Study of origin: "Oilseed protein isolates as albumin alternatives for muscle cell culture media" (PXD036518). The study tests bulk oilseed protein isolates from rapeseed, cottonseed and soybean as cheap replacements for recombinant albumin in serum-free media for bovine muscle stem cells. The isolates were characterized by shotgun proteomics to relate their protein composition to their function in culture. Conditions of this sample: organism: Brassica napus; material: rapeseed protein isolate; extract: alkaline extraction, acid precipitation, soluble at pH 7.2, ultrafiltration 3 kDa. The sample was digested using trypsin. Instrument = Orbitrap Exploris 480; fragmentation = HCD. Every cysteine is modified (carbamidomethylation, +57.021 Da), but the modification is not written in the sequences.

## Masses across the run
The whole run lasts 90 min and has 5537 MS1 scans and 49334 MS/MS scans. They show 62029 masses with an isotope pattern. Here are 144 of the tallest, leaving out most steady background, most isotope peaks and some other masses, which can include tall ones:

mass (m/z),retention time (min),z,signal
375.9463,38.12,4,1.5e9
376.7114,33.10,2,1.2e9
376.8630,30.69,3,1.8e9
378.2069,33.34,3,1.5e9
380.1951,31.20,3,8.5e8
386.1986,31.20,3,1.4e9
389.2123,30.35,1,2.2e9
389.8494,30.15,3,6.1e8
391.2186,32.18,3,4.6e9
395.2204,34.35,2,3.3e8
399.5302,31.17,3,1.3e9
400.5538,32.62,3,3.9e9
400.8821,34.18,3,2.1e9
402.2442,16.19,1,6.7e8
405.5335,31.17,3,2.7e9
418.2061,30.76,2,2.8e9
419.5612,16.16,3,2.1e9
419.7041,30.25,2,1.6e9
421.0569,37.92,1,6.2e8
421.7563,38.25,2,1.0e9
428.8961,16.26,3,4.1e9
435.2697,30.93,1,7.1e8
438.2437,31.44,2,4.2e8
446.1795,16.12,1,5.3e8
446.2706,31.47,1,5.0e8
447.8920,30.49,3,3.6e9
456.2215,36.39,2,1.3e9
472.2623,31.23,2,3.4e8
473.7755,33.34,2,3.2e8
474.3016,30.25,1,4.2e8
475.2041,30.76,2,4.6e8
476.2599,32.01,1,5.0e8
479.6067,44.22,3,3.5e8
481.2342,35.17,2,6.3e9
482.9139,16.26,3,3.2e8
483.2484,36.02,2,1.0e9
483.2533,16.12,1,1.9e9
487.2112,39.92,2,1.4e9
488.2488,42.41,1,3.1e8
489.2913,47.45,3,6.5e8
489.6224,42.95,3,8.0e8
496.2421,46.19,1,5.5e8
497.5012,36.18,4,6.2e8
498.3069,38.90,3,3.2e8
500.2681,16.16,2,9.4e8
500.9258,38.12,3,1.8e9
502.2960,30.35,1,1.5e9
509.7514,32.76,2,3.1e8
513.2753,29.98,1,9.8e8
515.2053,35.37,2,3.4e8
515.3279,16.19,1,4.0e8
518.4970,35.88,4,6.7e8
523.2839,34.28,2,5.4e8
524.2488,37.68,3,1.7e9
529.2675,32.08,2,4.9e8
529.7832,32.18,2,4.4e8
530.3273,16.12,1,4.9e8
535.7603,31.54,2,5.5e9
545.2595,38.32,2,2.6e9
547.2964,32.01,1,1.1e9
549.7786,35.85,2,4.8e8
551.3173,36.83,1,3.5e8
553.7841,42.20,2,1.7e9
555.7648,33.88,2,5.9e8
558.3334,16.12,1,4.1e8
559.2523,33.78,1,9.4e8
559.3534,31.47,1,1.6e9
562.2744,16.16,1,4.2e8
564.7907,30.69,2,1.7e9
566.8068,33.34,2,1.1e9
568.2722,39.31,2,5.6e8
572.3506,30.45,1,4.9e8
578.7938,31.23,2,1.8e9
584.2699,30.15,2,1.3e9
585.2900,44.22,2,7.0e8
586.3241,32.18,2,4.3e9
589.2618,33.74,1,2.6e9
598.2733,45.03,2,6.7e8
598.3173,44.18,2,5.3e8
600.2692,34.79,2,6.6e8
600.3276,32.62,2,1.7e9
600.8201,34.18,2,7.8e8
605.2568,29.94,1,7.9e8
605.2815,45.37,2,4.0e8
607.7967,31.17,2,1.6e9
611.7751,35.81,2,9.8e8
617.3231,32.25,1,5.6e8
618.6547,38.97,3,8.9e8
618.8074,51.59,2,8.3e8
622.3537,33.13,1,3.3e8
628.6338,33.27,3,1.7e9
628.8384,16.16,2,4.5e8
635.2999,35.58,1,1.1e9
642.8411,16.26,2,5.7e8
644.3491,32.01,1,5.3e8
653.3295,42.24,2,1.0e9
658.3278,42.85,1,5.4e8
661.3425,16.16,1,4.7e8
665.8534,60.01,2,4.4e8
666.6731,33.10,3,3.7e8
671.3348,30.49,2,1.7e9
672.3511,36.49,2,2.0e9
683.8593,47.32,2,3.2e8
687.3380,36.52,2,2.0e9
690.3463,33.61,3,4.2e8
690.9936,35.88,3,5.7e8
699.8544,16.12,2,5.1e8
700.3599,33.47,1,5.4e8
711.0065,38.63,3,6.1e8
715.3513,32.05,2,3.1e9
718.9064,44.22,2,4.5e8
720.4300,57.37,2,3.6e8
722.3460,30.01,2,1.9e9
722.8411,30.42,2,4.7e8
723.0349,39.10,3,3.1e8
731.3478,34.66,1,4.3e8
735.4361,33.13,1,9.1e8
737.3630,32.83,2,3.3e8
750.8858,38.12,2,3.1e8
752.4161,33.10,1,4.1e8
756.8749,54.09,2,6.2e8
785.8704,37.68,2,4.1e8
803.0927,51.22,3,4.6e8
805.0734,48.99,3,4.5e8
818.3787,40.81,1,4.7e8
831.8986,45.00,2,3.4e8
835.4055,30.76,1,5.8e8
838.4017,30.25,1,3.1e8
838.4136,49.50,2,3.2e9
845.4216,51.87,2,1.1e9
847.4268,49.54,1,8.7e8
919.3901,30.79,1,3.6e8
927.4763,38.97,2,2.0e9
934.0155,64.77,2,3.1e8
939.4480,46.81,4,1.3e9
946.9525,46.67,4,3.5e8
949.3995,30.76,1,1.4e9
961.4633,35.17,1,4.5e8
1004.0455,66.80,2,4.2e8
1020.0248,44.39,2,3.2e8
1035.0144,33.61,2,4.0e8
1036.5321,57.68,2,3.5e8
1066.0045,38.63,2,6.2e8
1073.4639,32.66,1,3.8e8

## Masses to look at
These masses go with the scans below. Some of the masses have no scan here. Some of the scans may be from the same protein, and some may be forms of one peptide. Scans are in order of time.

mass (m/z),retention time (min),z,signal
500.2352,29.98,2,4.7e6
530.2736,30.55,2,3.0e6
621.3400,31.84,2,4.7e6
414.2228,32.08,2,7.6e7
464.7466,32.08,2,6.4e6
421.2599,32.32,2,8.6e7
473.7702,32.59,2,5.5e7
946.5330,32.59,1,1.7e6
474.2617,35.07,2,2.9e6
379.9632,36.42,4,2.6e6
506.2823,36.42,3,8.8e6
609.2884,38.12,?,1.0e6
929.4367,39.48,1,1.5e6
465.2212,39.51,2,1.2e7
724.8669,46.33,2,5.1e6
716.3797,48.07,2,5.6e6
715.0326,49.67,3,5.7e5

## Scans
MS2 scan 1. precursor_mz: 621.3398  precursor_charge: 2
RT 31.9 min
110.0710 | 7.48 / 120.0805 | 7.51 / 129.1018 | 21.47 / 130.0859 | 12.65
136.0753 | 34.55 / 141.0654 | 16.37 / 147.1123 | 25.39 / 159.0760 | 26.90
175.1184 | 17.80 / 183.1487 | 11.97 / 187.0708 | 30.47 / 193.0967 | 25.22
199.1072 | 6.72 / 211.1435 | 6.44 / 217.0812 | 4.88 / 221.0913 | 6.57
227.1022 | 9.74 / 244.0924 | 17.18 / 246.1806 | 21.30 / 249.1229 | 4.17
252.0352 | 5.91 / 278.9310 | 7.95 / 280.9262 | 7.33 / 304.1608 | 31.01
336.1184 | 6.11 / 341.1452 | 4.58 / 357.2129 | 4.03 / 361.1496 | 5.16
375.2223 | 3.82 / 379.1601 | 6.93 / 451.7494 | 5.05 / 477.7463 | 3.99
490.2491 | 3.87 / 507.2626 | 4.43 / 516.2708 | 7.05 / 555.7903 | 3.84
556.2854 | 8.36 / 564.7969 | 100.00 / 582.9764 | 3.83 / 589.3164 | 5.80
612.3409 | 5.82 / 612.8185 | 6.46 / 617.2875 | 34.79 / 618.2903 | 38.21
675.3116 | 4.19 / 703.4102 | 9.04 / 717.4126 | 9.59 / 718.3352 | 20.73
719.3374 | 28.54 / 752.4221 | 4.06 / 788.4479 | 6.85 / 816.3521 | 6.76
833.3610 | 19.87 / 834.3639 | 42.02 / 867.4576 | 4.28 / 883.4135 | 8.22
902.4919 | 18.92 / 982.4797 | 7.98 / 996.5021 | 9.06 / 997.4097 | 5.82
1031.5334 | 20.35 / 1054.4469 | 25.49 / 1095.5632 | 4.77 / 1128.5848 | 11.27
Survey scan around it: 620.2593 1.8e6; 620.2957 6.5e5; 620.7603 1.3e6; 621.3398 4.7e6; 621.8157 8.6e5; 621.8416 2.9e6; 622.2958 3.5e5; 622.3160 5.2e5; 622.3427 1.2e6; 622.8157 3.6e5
Assignments: [(564.7969, "y10^2+"), (147.1123, "y1"), (129.1018, "y1-H2O"), (246.1806, "y2"), (1031.5334, "y9"), (902.4919, "y8"), (130.0859, "y1-NH3"), (183.1487, "a2"), (1128.5848, "y10"), (717.4126, "y6"), (996.5021, "b9"), (556.2854, "y10-NH3^2+"), (516.2708, "y9^2+"), (788.4479, "y7"), (211.1435, "b2"), (589.3164, "y5"), (451.7494, "y8^2+"), (1095.5632, "b10"), (341.1452, "int PEN"), (867.4576, "b8"), (752.4221, "b7"), (357.2129, "y3-H2O"), (490.2491, "y4"), (555.7903, "y10-H2O^2+"), (375.2223, "y3")]
Peptide: LPENAKVDEVK
Confidence in the match: 99%
From: hypothetical protein (DARMORV10_A06P20970.1, A0A816SWR0)

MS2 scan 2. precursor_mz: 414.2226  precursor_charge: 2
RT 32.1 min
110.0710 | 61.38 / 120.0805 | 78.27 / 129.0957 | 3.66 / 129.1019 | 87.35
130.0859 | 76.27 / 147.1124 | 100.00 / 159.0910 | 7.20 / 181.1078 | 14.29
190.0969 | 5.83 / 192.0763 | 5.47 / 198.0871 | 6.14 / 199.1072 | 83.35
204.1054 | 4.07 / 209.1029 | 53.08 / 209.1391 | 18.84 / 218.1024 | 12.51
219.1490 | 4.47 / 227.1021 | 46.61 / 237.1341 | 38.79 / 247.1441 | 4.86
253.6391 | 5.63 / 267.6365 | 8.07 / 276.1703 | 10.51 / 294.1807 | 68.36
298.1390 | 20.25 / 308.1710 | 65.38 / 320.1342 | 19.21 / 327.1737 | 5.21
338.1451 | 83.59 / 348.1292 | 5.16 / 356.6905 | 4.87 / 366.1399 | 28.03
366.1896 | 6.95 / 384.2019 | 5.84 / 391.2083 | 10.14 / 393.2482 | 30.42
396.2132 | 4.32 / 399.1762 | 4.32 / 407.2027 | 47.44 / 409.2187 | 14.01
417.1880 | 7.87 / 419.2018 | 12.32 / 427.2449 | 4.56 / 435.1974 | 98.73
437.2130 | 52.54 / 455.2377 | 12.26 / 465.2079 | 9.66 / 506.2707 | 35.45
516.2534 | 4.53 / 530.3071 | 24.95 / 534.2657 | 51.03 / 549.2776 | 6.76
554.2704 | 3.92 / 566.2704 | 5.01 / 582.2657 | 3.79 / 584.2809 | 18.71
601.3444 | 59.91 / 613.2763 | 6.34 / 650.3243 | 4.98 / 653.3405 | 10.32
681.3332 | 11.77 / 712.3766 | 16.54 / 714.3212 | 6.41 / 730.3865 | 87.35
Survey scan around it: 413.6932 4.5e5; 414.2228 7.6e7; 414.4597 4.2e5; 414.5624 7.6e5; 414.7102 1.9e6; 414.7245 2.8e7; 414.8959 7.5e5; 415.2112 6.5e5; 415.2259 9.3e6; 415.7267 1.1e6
Assignments: [(147.1124, "y1"), (435.1974, "b4"), (129.1019, "y1-H2O"), (730.3865, "y6"), (338.1451, "int EAH"), (199.1072, "a2"), (120.0805, "imm F"), (130.0859, "y1-NH3"), (294.1807, "y2"), (308.1710, "int AHV"), (110.0710, "imm H"), (601.3444, "y5"), (209.1029, "int AH"), (437.2130, "int EAHV"), (534.2657, "b5"), (407.2027, "a4"), (227.1021, "b2"), (237.1341, "int HV"), (506.2707, "a5"), (393.2482, "y3"), (530.3071, "y4"), (298.1390, "b3"), (320.1342, "int EAH-H2O"), (209.1391, "int HV-CO"), (712.3766, "y6-H2O"), (181.1078, "int AH-CO"), (218.1024, "b4^2+"), (455.2377, "int AHVF"), (681.3332, "b6"), (276.1703, "y2-H2O"), (653.3405, "a6"), (267.6365, "b5^2+"), (417.1880, "b4-H2O"), (384.2019, "int HVF"), (356.6905, "y6-H2O^2+"), (247.1441, "int VF"), (516.2534, "b5-H2O"), (219.1490, "int VF-CO")]
Peptide: PEAHVFK
Confidence in the match: 99%
From: hypothetical protein (DARMORV10_A06P20970.1, A0A816SWR0) (or a close relative)

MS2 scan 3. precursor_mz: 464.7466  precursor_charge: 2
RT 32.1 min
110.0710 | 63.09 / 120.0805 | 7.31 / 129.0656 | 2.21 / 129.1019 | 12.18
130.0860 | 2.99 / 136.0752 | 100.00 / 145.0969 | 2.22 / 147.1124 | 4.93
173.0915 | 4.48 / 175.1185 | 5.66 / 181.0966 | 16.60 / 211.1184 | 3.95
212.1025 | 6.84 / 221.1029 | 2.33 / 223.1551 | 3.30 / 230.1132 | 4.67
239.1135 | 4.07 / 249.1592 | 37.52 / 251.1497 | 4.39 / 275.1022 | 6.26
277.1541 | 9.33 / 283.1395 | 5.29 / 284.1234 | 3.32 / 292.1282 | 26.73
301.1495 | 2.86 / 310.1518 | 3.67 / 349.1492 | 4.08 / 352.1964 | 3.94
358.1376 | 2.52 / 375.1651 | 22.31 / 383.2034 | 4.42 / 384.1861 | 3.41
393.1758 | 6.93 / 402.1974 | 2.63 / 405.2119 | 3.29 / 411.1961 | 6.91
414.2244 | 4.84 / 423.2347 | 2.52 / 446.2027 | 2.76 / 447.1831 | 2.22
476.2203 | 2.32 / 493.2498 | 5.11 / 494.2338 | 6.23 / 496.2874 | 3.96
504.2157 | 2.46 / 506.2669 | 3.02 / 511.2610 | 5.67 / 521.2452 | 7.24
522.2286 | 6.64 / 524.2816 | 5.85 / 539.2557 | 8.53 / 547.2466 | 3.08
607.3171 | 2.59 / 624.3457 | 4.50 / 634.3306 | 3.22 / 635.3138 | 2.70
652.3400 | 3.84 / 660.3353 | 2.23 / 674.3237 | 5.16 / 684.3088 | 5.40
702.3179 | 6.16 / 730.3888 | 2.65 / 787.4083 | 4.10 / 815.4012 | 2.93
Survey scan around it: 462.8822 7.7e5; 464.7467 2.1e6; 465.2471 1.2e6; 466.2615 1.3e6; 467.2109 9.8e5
Relative to scan 2, the neutral mass is about 101.05 Da heavier. The two peak together, so the shorter may have broken off the longer in the ion source. Shared peaks include scan 2's y1 and y6. Moved by the same mass: scan 2's b5 to 635.3138 (b6 here).
Assignments: [(110.0710, "imm H"), (181.0966, "b2-H2O"), (129.1019, "y1-H2O"), (277.1541, "y2-NH3"), (120.0805, "imm F"), (147.1124, "y1"), (414.2244, "y7^2+"), (405.2119, "y7-H2O^2+"), (130.0860, "y1-NH3"), (635.3138, "b6"), (730.3888, "y6"), (607.3171, "a6")]
Peptide: TPEAHVFK
Confidence in the match: 60%
Alternatives: LYLGSYGR, probability 5%
Another sequence also explains some of the peaks.
From: hypothetical protein (DARMORV10_A06P20970.1, A0A816SWR0) (or a close relative), if the peptide is right

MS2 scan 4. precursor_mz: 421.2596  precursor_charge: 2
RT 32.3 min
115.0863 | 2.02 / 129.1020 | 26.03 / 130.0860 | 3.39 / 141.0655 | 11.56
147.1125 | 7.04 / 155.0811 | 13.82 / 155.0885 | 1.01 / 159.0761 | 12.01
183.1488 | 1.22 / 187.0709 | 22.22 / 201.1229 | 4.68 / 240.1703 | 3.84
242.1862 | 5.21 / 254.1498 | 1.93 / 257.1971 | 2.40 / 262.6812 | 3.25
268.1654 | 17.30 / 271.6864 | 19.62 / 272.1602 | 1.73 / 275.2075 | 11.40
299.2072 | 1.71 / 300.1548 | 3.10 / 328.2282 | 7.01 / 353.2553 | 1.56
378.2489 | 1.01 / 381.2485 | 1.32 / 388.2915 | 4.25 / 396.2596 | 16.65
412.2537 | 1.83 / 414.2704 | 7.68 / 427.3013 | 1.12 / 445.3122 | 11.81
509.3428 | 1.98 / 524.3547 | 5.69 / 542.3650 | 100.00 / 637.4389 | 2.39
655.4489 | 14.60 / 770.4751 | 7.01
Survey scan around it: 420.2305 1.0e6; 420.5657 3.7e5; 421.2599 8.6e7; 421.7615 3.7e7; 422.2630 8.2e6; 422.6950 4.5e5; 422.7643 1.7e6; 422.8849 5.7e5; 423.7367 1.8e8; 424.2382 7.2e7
Assignments: [(542.3650, "y5"), (129.1020, "y1-H2O"), (187.0709, "b2"), (271.6864, "y5^2+"), (268.1654, "int LPG"), (396.2596, "int PGLK"), (655.4489, "y6"), (155.0811, "int PG"), (159.0761, "a2"), (445.3122, "y4"), (275.2075, "y2"), (147.1125, "y1"), (328.2282, "y6^2+"), (770.4751, "y7"), (242.1862, "int LK"), (388.2915, "y3"), (130.0860, "y1-NH3"), (300.1548, "b3"), (257.1971, "y2-H2O"), (412.2537, "prec-H2O^2+"), (272.1602, "a3"), (299.2072, "int GLK"), (381.2485, "int LPGL"), (427.3013, "y4-H2O")]
Peptide: ADLPGLKK
Confidence in the match: 80%
Alternatives: ADIPGLKK, probability 20%
The sequence fits with Ile and with Leu.
From: hypothetical protein (DARMORV10_A06P20970.1, A0A816SWR0) (or a close relative)

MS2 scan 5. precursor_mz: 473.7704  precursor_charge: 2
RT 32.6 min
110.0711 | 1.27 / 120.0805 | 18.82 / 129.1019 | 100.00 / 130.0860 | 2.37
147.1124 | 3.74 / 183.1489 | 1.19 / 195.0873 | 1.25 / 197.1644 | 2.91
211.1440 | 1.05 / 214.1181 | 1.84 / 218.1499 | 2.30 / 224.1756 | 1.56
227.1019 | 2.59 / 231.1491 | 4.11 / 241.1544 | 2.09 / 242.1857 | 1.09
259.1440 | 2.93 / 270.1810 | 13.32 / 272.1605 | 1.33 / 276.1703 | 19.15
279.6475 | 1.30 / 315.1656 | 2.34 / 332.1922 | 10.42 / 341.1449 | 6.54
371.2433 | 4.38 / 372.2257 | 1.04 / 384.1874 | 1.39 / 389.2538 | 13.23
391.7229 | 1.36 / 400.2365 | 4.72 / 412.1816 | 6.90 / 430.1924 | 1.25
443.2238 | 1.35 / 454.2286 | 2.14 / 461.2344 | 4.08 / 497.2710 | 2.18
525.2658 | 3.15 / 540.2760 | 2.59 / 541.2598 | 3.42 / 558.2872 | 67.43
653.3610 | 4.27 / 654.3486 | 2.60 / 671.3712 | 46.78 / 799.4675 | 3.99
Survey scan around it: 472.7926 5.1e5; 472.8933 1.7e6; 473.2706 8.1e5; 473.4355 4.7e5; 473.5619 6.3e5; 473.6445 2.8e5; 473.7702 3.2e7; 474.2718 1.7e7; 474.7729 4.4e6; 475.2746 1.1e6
Assignments: [(129.1019, "y1-H2O"), (558.2872, "y5"), (671.3712, "y6"), (276.1703, "b2"), (120.0805, "imm F"), (389.2538, "b3"), (332.1922, "y3"), (412.1816, "int PENA"), (341.1449, "int PEN"), (400.2365, "y7^2+"), (371.2433, "b3-H2O"), (653.3610, "y6-H2O"), (461.2344, "y4"), (799.4675, "y7"), (147.1124, "y1"), (541.2598, "y5-NH3"), (259.1440, "b2-NH3"), (654.3486, "y6-NH3"), (540.2760, "y5-H2O"), (227.1019, "int PE"), (130.0860, "y1-NH3"), (315.1656, "y3-NH3"), (218.1499, "y2"), (454.2286, "int LPEN"), (391.7229, "y7-NH3^2+"), (443.2238, "y4-H2O"), (279.6475, "y5^2+"), (183.1489, "int LP-CO"), (242.1857, "int KL"), (211.1440, "int LP"), (372.2257, "b3-NH3")]
Peptide: FKLPENAK
Confidence in the match: 99%
From: hypothetical protein (DARMORV10_A06P20970.1, A0A816SWR0)

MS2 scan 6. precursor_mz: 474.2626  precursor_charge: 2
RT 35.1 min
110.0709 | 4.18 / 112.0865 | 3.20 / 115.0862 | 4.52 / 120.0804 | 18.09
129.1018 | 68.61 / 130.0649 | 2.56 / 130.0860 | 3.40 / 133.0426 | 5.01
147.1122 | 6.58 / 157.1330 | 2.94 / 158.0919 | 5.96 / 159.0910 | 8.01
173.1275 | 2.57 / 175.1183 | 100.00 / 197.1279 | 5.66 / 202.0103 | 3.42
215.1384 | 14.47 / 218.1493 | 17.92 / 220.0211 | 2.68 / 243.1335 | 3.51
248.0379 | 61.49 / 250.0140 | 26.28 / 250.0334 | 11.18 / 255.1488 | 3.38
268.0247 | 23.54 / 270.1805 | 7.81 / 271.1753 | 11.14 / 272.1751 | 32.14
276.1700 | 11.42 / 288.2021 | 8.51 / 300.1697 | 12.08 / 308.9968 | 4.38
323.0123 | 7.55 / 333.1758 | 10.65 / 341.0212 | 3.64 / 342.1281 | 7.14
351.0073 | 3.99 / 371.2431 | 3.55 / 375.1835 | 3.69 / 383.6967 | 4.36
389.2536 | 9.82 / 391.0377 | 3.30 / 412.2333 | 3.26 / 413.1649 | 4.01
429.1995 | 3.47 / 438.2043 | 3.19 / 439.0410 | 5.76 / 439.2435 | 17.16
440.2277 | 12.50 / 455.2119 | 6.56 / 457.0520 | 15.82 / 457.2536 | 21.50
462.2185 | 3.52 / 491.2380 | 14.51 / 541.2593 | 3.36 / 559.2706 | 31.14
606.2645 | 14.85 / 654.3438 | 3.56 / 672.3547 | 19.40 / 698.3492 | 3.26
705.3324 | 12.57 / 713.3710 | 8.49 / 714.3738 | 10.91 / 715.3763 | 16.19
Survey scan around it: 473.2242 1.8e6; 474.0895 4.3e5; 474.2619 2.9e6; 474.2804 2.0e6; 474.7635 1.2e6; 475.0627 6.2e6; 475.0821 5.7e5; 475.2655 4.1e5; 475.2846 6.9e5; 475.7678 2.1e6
Compared with scan 5, this peptide measures about 0.98 Da heavier. Recurring here: that scan's b2, b3, y1 and y2. Moved by the same mass: scan 5's y3 to 333.1758, y4 to 462.2185, y5 to 559.2706, y6 to 672.3547.
Assignments: [(129.1018, "y1-H2O"), (559.2706, "y5"), (672.3547, "y6"), (120.0804, "imm F"), (218.1493, "y2"), (276.1700, "b2"), (333.1758, "y3"), (389.2536, "b3"), (147.1122, "y1"), (654.3438, "y6-H2O"), (371.2431, "b3-H2O"), (462.2185, "y4"), (130.0860, "y1-NH3"), (541.2593, "y5-H2O")]
Peptide: FKLPEN[Deamidated]AK
Confidence in the match: 99%
From: hypothetical protein (DARMORV10_A06P20970.1, A0A816SWR0)

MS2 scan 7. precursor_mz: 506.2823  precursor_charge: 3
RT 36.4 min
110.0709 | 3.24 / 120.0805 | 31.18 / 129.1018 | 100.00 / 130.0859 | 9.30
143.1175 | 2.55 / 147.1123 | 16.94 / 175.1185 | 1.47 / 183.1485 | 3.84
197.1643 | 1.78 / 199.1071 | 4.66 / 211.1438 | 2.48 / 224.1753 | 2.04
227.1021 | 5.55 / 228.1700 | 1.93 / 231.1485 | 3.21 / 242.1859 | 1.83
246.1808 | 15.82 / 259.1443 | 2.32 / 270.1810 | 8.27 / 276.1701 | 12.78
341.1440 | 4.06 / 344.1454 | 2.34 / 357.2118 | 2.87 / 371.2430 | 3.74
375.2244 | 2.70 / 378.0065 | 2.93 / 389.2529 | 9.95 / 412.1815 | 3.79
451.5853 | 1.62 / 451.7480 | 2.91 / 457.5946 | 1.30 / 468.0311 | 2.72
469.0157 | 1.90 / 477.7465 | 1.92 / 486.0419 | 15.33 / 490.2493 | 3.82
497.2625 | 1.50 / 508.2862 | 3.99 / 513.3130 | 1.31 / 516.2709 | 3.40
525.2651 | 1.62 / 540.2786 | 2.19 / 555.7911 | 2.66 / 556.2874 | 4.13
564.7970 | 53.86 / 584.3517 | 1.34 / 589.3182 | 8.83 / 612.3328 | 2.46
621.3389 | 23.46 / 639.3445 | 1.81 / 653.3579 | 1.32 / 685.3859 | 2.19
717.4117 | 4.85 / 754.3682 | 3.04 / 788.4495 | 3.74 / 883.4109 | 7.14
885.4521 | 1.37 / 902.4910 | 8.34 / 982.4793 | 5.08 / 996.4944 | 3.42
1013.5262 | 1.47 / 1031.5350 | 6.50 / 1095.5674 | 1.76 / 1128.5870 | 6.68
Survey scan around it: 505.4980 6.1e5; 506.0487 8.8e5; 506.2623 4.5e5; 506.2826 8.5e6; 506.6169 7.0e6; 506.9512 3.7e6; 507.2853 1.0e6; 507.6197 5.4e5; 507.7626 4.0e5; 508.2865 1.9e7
Against scan 1, the neutral mass is about 275.16 Da heavier. Shared peaks include scan 1's y6, y7, y8, y8^2+, y9, y9^2+, y10 and y10^2+.
Assignments: [(129.1018, "y1-H2O"), (564.7970, "y10^2+"), (120.0805, "imm F"), (621.3389, "y11^2+"), (147.1123, "y1"), (246.1808, "y2"), (276.1701, "b2"), (389.2529, "b3"), (130.0859, "y1-NH3"), (589.3182, "y5"), (902.4910, "y8"), (1128.5870, "y10"), (1031.5350, "y9"), (227.1021, "int PE"), (717.4117, "y6"), (199.1071, "int PE-CO"), (556.2874, "y10-NH3^2+"), (341.1440, "int PEN"), (183.1485, "int LP-CO"), (490.2493, "y4"), (412.1815, "int PENA"), (788.4495, "y7"), (371.2430, "b3-H2O"), (516.2709, "y9^2+"), (451.7480, "y8^2+"), (357.2118, "y3-H2O"), (375.2244, "y3"), (555.7911, "y10-H2O^2+"), (211.1438, "int LP"), (612.3328, "y11-H2O^2+"), (344.1454, "int VDE"), (259.1443, "b2-NH3"), (685.3859, "y12^2+"), (540.2786, "int PENAK"), (228.1700, "y2-H2O"), (242.1859, "int KL"), (639.3445, "int PENAKV"), (1013.5262, "y9-H2O")]
Peptide: FKLPENAKVDEVK
Confidence in the match: 99%
From: hypothetical protein (DARMORV10_A06P20970.1, A0A816SWR0)

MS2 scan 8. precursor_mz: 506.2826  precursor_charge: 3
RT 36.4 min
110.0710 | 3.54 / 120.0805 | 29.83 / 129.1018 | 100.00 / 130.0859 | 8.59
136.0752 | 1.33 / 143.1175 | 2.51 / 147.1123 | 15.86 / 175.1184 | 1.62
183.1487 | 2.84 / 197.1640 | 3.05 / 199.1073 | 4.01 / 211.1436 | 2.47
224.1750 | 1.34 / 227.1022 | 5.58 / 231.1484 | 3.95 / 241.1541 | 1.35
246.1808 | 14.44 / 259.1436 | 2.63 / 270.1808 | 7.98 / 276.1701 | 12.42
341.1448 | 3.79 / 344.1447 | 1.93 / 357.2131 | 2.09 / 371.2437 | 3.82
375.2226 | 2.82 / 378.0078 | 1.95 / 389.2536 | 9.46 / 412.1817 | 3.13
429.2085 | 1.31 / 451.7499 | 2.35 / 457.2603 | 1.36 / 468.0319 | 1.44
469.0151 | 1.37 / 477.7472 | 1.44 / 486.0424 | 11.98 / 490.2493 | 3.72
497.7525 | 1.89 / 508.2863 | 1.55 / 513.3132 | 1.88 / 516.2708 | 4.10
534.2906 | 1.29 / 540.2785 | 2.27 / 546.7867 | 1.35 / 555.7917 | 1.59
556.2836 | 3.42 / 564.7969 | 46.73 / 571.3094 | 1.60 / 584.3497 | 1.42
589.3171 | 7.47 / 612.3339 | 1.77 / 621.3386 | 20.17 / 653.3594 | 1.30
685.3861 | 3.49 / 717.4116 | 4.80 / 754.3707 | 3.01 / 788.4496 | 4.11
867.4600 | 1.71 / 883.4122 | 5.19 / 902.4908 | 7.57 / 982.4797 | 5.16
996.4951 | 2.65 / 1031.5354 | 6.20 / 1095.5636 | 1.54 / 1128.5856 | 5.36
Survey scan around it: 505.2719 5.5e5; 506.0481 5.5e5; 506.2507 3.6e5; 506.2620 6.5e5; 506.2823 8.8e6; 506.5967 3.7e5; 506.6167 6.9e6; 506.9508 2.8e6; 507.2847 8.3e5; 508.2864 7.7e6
The same precursor as scan 7 and at about the same time. Shared peaks include that scan's y8, y8^2+, y9, y9^2+, y10, y10^2+, y11^2+ and y12^2+.
Assignments: [(129.1018, "y1-H2O"), (564.7969, "y10^2+"), (120.0805, "imm F"), (621.3386, "y11^2+"), (147.1123, "y1"), (246.1808, "y2"), (276.1701, "b2"), (389.2536, "b3"), (130.0859, "y1-NH3"), (902.4908, "y8"), (589.3171, "y5"), (1031.5354, "y9"), (227.1022, "int PE"), (1128.5856, "y10"), (717.4116, "y6"), (788.4496, "y7"), (516.2708, "y9^2+"), (199.1073, "int PE-CO"), (371.2437, "b3-H2O"), (341.1448, "int PEN"), (490.2493, "y4"), (685.3861, "y12^2+"), (556.2836, "y10-NH3^2+"), (412.1817, "int PENA"), (183.1487, "int LP-CO"), (375.2226, "y3"), (259.1436, "b2-NH3"), (211.1436, "int LP"), (451.7499, "y8^2+"), (540.2785, "int PENAK"), (357.2131, "y3-H2O"), (344.1447, "int VDE"), (612.3339, "y11-H2O^2+"), (571.3094, "y5-H2O"), (555.7917, "y10-H2O^2+"), (457.2603, "y12^3+")]
Peptide: FKLPENAKVDEVK
Confidence in the match: 99%
From: hypothetical protein (DARMORV10_A06P20970.1, A0A816SWR0)

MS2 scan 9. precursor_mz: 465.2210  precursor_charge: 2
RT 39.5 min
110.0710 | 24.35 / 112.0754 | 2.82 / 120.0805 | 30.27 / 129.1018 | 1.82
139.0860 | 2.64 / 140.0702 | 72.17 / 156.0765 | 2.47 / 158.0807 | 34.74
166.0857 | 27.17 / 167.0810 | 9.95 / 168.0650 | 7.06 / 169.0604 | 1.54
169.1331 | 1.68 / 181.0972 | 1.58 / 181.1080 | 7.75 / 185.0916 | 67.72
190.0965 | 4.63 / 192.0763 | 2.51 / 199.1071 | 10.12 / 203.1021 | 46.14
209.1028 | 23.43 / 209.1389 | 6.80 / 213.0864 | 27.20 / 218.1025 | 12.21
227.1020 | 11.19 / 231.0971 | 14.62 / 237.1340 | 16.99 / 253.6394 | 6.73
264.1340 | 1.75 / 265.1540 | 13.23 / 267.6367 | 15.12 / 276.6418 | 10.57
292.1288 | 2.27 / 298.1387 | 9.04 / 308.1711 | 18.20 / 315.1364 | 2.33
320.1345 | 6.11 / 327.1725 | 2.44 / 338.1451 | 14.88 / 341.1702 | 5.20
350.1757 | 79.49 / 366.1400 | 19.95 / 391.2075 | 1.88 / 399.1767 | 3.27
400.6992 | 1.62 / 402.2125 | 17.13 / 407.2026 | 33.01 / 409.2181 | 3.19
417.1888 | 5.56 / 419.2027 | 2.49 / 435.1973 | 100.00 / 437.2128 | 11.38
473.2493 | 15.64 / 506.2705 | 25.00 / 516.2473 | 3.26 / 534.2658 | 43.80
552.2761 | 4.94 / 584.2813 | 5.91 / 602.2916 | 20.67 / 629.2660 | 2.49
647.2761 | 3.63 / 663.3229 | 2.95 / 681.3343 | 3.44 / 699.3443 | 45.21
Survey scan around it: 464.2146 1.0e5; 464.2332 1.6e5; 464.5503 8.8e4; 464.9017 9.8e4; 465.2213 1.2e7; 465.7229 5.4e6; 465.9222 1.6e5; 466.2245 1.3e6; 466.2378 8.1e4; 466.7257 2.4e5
Assignments: [(435.1973, "int PEAH"), (350.1757, "y6^2+"), (203.1021, "a2"), (699.3443, "y6"), (534.2658, "int PEAHV"), (120.0805, "imm F"), (213.0864, "b2-H2O"), (166.0857, "y1"), (110.0710, "imm H"), (602.2916, "y5"), (308.1711, "int AHV"), (402.2125, "y3"), (473.2493, "y4"), (338.1451, "int EAH"), (231.0971, "b2"), (265.1540, "y2"), (437.2128, "int EAHV"), (298.1387, "int PEA"), (320.1345, "int EAH-H2O"), (584.2813, "y5-H2O"), (341.1702, "y6-H2O^2+"), (647.2761, "b6-H2O"), (681.3343, "y6-H2O"), (400.6992, "y7^2+")]
Peptide: ETPEAHVF
Confidence in the match: 99%
From: hypothetical protein (DARMORV10_A06P20970.1, A0A816SWR0) (or a close relative)

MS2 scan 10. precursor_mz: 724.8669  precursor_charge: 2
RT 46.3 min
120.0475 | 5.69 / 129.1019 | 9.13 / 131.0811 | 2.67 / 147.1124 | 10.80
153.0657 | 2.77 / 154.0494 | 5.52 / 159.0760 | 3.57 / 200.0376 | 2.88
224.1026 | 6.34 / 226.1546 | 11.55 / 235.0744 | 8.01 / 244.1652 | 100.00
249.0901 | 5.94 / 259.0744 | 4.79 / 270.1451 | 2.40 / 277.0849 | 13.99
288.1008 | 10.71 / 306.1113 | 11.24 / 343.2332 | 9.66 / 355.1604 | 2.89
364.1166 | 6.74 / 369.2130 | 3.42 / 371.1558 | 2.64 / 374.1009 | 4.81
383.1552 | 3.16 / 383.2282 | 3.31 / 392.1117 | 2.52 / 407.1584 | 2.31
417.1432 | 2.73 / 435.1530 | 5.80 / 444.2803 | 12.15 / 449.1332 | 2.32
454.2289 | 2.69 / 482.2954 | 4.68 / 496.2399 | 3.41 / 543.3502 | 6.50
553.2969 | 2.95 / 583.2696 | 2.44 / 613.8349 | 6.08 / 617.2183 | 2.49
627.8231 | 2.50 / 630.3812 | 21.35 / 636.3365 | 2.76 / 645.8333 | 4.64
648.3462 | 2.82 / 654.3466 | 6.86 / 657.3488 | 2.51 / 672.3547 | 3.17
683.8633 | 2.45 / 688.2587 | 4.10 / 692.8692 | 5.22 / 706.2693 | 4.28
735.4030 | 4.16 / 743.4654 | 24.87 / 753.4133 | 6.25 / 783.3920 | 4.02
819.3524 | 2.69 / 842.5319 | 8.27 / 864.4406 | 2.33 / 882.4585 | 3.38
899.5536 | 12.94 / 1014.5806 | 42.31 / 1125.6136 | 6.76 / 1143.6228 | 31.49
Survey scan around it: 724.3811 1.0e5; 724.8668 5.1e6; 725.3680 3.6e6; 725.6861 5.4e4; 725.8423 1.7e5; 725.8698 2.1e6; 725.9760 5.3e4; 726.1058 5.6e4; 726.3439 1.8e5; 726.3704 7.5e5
Assignments: [(244.1652, "y2"), (1014.5806, "y10"), (1143.6228, "y11"), (743.4654, "y7"), (630.3812, "y6"), (277.0849, "int M[Oxidation]E"), (899.5536, "y9"), (444.2803, "y4"), (226.1546, "y2-H2O"), (306.1113, "b3"), (147.1124, "y1"), (288.1008, "b3-H2O"), (343.2332, "y3"), (129.1019, "y1-H2O"), (842.5319, "y8"), (235.0744, "int SM[Oxidation]"), (1125.6136, "y11-H2O"), (364.1166, "int SM[Oxidation]E"), (543.3502, "y5"), (613.8349, "y12-CH4SO^2+"), (249.0901, "int M[Oxidation]E-CO"), (435.1530, "b4"), (692.8692, "prec-CH4SO^2+"), (374.1009, "int M[Oxidation]EN[Deamidated]-H2O"), (259.0744, "int M[Oxidation]E-H2O"), (645.8333, "y12^2+"), (706.2693, "b7"), (688.2587, "b7-H2O"), (159.0760, "b2"), (417.1432, "b4-H2O"), (819.3524, "b8"), (131.0811, "a2"), (371.1558, "b4-CH4SO"), (392.1117, "int M[Oxidation]EN[Deamidated]"), (449.1332, "int M[Oxidation]EN[Deamidated]G"), (407.1584, "a4")]
Peptide: ASM[Oxidation]EN[Deamidated]GVLSVTVPK
Confidence in the match: 99%
From: hypothetical protein (DARMORV10_A06P20970.1, A0A816SWR0)

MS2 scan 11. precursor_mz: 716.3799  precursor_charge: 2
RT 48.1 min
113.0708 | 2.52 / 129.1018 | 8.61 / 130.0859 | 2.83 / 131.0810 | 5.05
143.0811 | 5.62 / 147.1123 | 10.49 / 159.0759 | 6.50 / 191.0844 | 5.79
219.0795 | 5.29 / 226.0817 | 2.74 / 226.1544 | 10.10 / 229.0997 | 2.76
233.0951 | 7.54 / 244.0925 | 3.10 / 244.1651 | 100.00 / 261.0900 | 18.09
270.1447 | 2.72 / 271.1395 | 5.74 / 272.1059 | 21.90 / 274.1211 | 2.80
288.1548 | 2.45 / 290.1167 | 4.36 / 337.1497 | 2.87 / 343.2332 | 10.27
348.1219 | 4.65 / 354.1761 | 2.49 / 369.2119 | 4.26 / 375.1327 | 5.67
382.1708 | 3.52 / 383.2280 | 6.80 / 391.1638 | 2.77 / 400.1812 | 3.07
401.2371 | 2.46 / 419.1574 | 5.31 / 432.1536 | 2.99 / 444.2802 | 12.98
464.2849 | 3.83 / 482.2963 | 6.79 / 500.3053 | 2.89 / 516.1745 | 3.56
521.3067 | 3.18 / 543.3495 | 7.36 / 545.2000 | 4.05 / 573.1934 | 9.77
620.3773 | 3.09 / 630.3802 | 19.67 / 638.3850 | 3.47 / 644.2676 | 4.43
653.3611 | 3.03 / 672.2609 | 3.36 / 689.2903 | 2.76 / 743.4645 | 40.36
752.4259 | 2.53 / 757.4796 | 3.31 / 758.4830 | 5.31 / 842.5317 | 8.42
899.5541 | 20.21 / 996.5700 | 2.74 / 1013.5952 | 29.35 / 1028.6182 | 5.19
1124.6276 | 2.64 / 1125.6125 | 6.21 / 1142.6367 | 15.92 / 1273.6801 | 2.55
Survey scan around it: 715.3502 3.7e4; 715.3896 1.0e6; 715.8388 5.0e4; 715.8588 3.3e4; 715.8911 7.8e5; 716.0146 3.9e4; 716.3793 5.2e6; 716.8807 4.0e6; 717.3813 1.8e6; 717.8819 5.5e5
Relative to scan 10, this peptide measures about 16.97 Da lighter. The peaks in common include that scan's y2, y3, y4, y5, y6, y7, y8 and y9. Moved by the same mass: scan 10's b7 to 689.2903.
Assignments: [(244.1651, "y2"), (743.4645, "y7"), (1013.5952, "y10"), (272.1059, "b3-H2O"), (899.5541, "y9"), (630.3802, "y6"), (261.0900, "int ME"), (1142.6367, "y11"), (444.2802, "y4"), (147.1123, "y1"), (343.2332, "y3"), (226.1544, "y2-H2O"), (573.1934, "b6-NH3"), (129.1018, "y1-H2O"), (842.5317, "y8"), (233.0951, "int ME-CO"), (543.3495, "y5"), (159.0759, "b2"), (1125.6125, "y11-NH3"), (191.0844, "int SM-CO"), (271.1395, "int NGV"), (375.1327, "int MEN"), (419.1574, "b4"), (219.0795, "int SM"), (131.0810, "a2"), (348.1219, "int SME"), (290.1167, "b3"), (516.1745, "b5-NH3"), (672.2609, "b7-NH3"), (244.0925, "int EN"), (400.1812, "int ENGV"), (432.1536, "int MENG"), (130.0859, "y1-NH3"), (391.1638, "a4"), (689.2903, "b7"), (226.0817, "int EN-H2O"), (996.5700, "y10-NH3"), (270.1447, "int SVT-H2O"), (1124.6276, "y11-H2O"), (1273.6801, "y12"), (401.2371, "int LSVT"), (288.1548, "int SVT")]
Peptide: ASMENGVLSVTVPK
Confidence in the match: 99%
From: hypothetical protein (DARMORV10_A06P20970.1, A0A816SWR0)

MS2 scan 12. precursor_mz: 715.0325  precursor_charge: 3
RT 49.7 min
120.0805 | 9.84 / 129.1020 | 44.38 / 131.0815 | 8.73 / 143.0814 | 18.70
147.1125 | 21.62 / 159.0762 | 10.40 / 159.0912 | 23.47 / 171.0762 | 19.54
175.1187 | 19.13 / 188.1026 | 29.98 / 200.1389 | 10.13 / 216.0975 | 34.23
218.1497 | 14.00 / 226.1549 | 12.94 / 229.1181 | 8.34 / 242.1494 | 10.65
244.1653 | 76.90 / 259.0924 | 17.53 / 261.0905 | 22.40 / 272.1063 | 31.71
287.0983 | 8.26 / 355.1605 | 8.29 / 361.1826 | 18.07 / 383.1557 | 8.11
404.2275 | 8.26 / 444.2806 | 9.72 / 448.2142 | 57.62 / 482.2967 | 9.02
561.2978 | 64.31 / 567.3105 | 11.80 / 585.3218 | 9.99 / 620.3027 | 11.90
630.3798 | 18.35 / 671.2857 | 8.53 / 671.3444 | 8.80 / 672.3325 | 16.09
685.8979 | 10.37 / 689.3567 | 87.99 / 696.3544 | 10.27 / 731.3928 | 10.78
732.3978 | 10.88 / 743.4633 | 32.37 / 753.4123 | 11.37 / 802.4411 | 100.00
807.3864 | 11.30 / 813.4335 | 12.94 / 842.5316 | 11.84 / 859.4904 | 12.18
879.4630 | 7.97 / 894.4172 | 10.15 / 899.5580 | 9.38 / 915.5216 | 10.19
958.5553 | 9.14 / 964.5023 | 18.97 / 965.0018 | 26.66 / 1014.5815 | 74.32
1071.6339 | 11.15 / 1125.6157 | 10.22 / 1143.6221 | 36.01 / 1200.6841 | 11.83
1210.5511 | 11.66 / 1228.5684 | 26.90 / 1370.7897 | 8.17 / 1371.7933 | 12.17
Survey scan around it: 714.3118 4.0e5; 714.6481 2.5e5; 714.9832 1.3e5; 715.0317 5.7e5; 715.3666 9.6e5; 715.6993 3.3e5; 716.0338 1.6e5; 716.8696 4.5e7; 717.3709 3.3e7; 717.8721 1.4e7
Assignments: [(802.4411, "y7"), (689.3567, "y6"), (561.2978, "y5"), (448.2142, "y4"), (216.0975, "y4-NH3^2+"), (1228.5684, "b11"), (175.1187, "y1"), (361.1826, "y3"), (259.0924, "b2"), (672.3325, "y6-NH3"), (813.4335, "b7"), (567.3105, "b5-H2O"), (1210.5511, "b11-H2O"), (696.3544, "b6-H2O"), (915.5216, "y8"), (585.3218, "b5"), (671.3444, "y6-H2O"), (287.0983, "int DGN")]
Peptide: EEVKVEVEDGNILQISGER
Confidence in the match: 99%
From: hypothetical protein (DARMORV10_A06P20970.1, A0A816SWR0)

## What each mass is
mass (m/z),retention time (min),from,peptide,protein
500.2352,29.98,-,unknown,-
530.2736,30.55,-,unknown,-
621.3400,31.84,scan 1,LPENAKVDEVK,hypothetical protein (A0A816SWR0)
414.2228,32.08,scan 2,PEAHVFK,hypothetical protein (A0A816SWR0) (or a close relative)
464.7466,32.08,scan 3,TPEAHVFK (uncertain),"hypothetical protein (A0A816SWR0) (or a close relative), if the peptide is right"
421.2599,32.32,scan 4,ADLPGLKK (I or L uncertain),hypothetical protein (A0A816SWR0) (or a close relative)
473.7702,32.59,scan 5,FKLPENAK,hypothetical protein (A0A816SWR0)
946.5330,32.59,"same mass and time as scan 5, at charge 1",FKLPENAK,hypothetical protein (A0A816SWR0)
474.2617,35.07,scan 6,FKLPEN[Deamidated]AK,hypothetical protein (A0A816SWR0)
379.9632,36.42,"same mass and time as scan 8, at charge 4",FKLPENAKVDEVK,hypothetical protein (A0A816SWR0)
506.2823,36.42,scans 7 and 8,FKLPENAKVDEVK,hypothetical protein (A0A816SWR0)
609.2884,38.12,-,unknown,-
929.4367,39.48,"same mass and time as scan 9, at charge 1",ETPEAHVF,hypothetical protein (A0A816SWR0) (or a close relative)
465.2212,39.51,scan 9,ETPEAHVF,hypothetical protein (A0A816SWR0) (or a close relative)
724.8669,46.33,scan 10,ASM[Oxidation]EN[Deamidated]GVLSVTVPK,hypothetical protein (A0A816SWR0)
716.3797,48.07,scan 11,ASMENGVLSVTVPK,hypothetical protein (A0A816SWR0)
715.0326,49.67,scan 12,EEVKVEVEDGNILQISGER,hypothetical protein (A0A816SWR0)

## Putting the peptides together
- Scans 1, 2, 4, 5, 6, 7, 8, 9, 10, 11 and 12: 8 peptides of hypothetical protein (DARMORV10_A06P20970.1, A0A816SWR0). These scans cover residues 56-91 and 116-142 of its 157 residues. 3 of the peptides could also come from a close relative. Scan 3 may belong here too.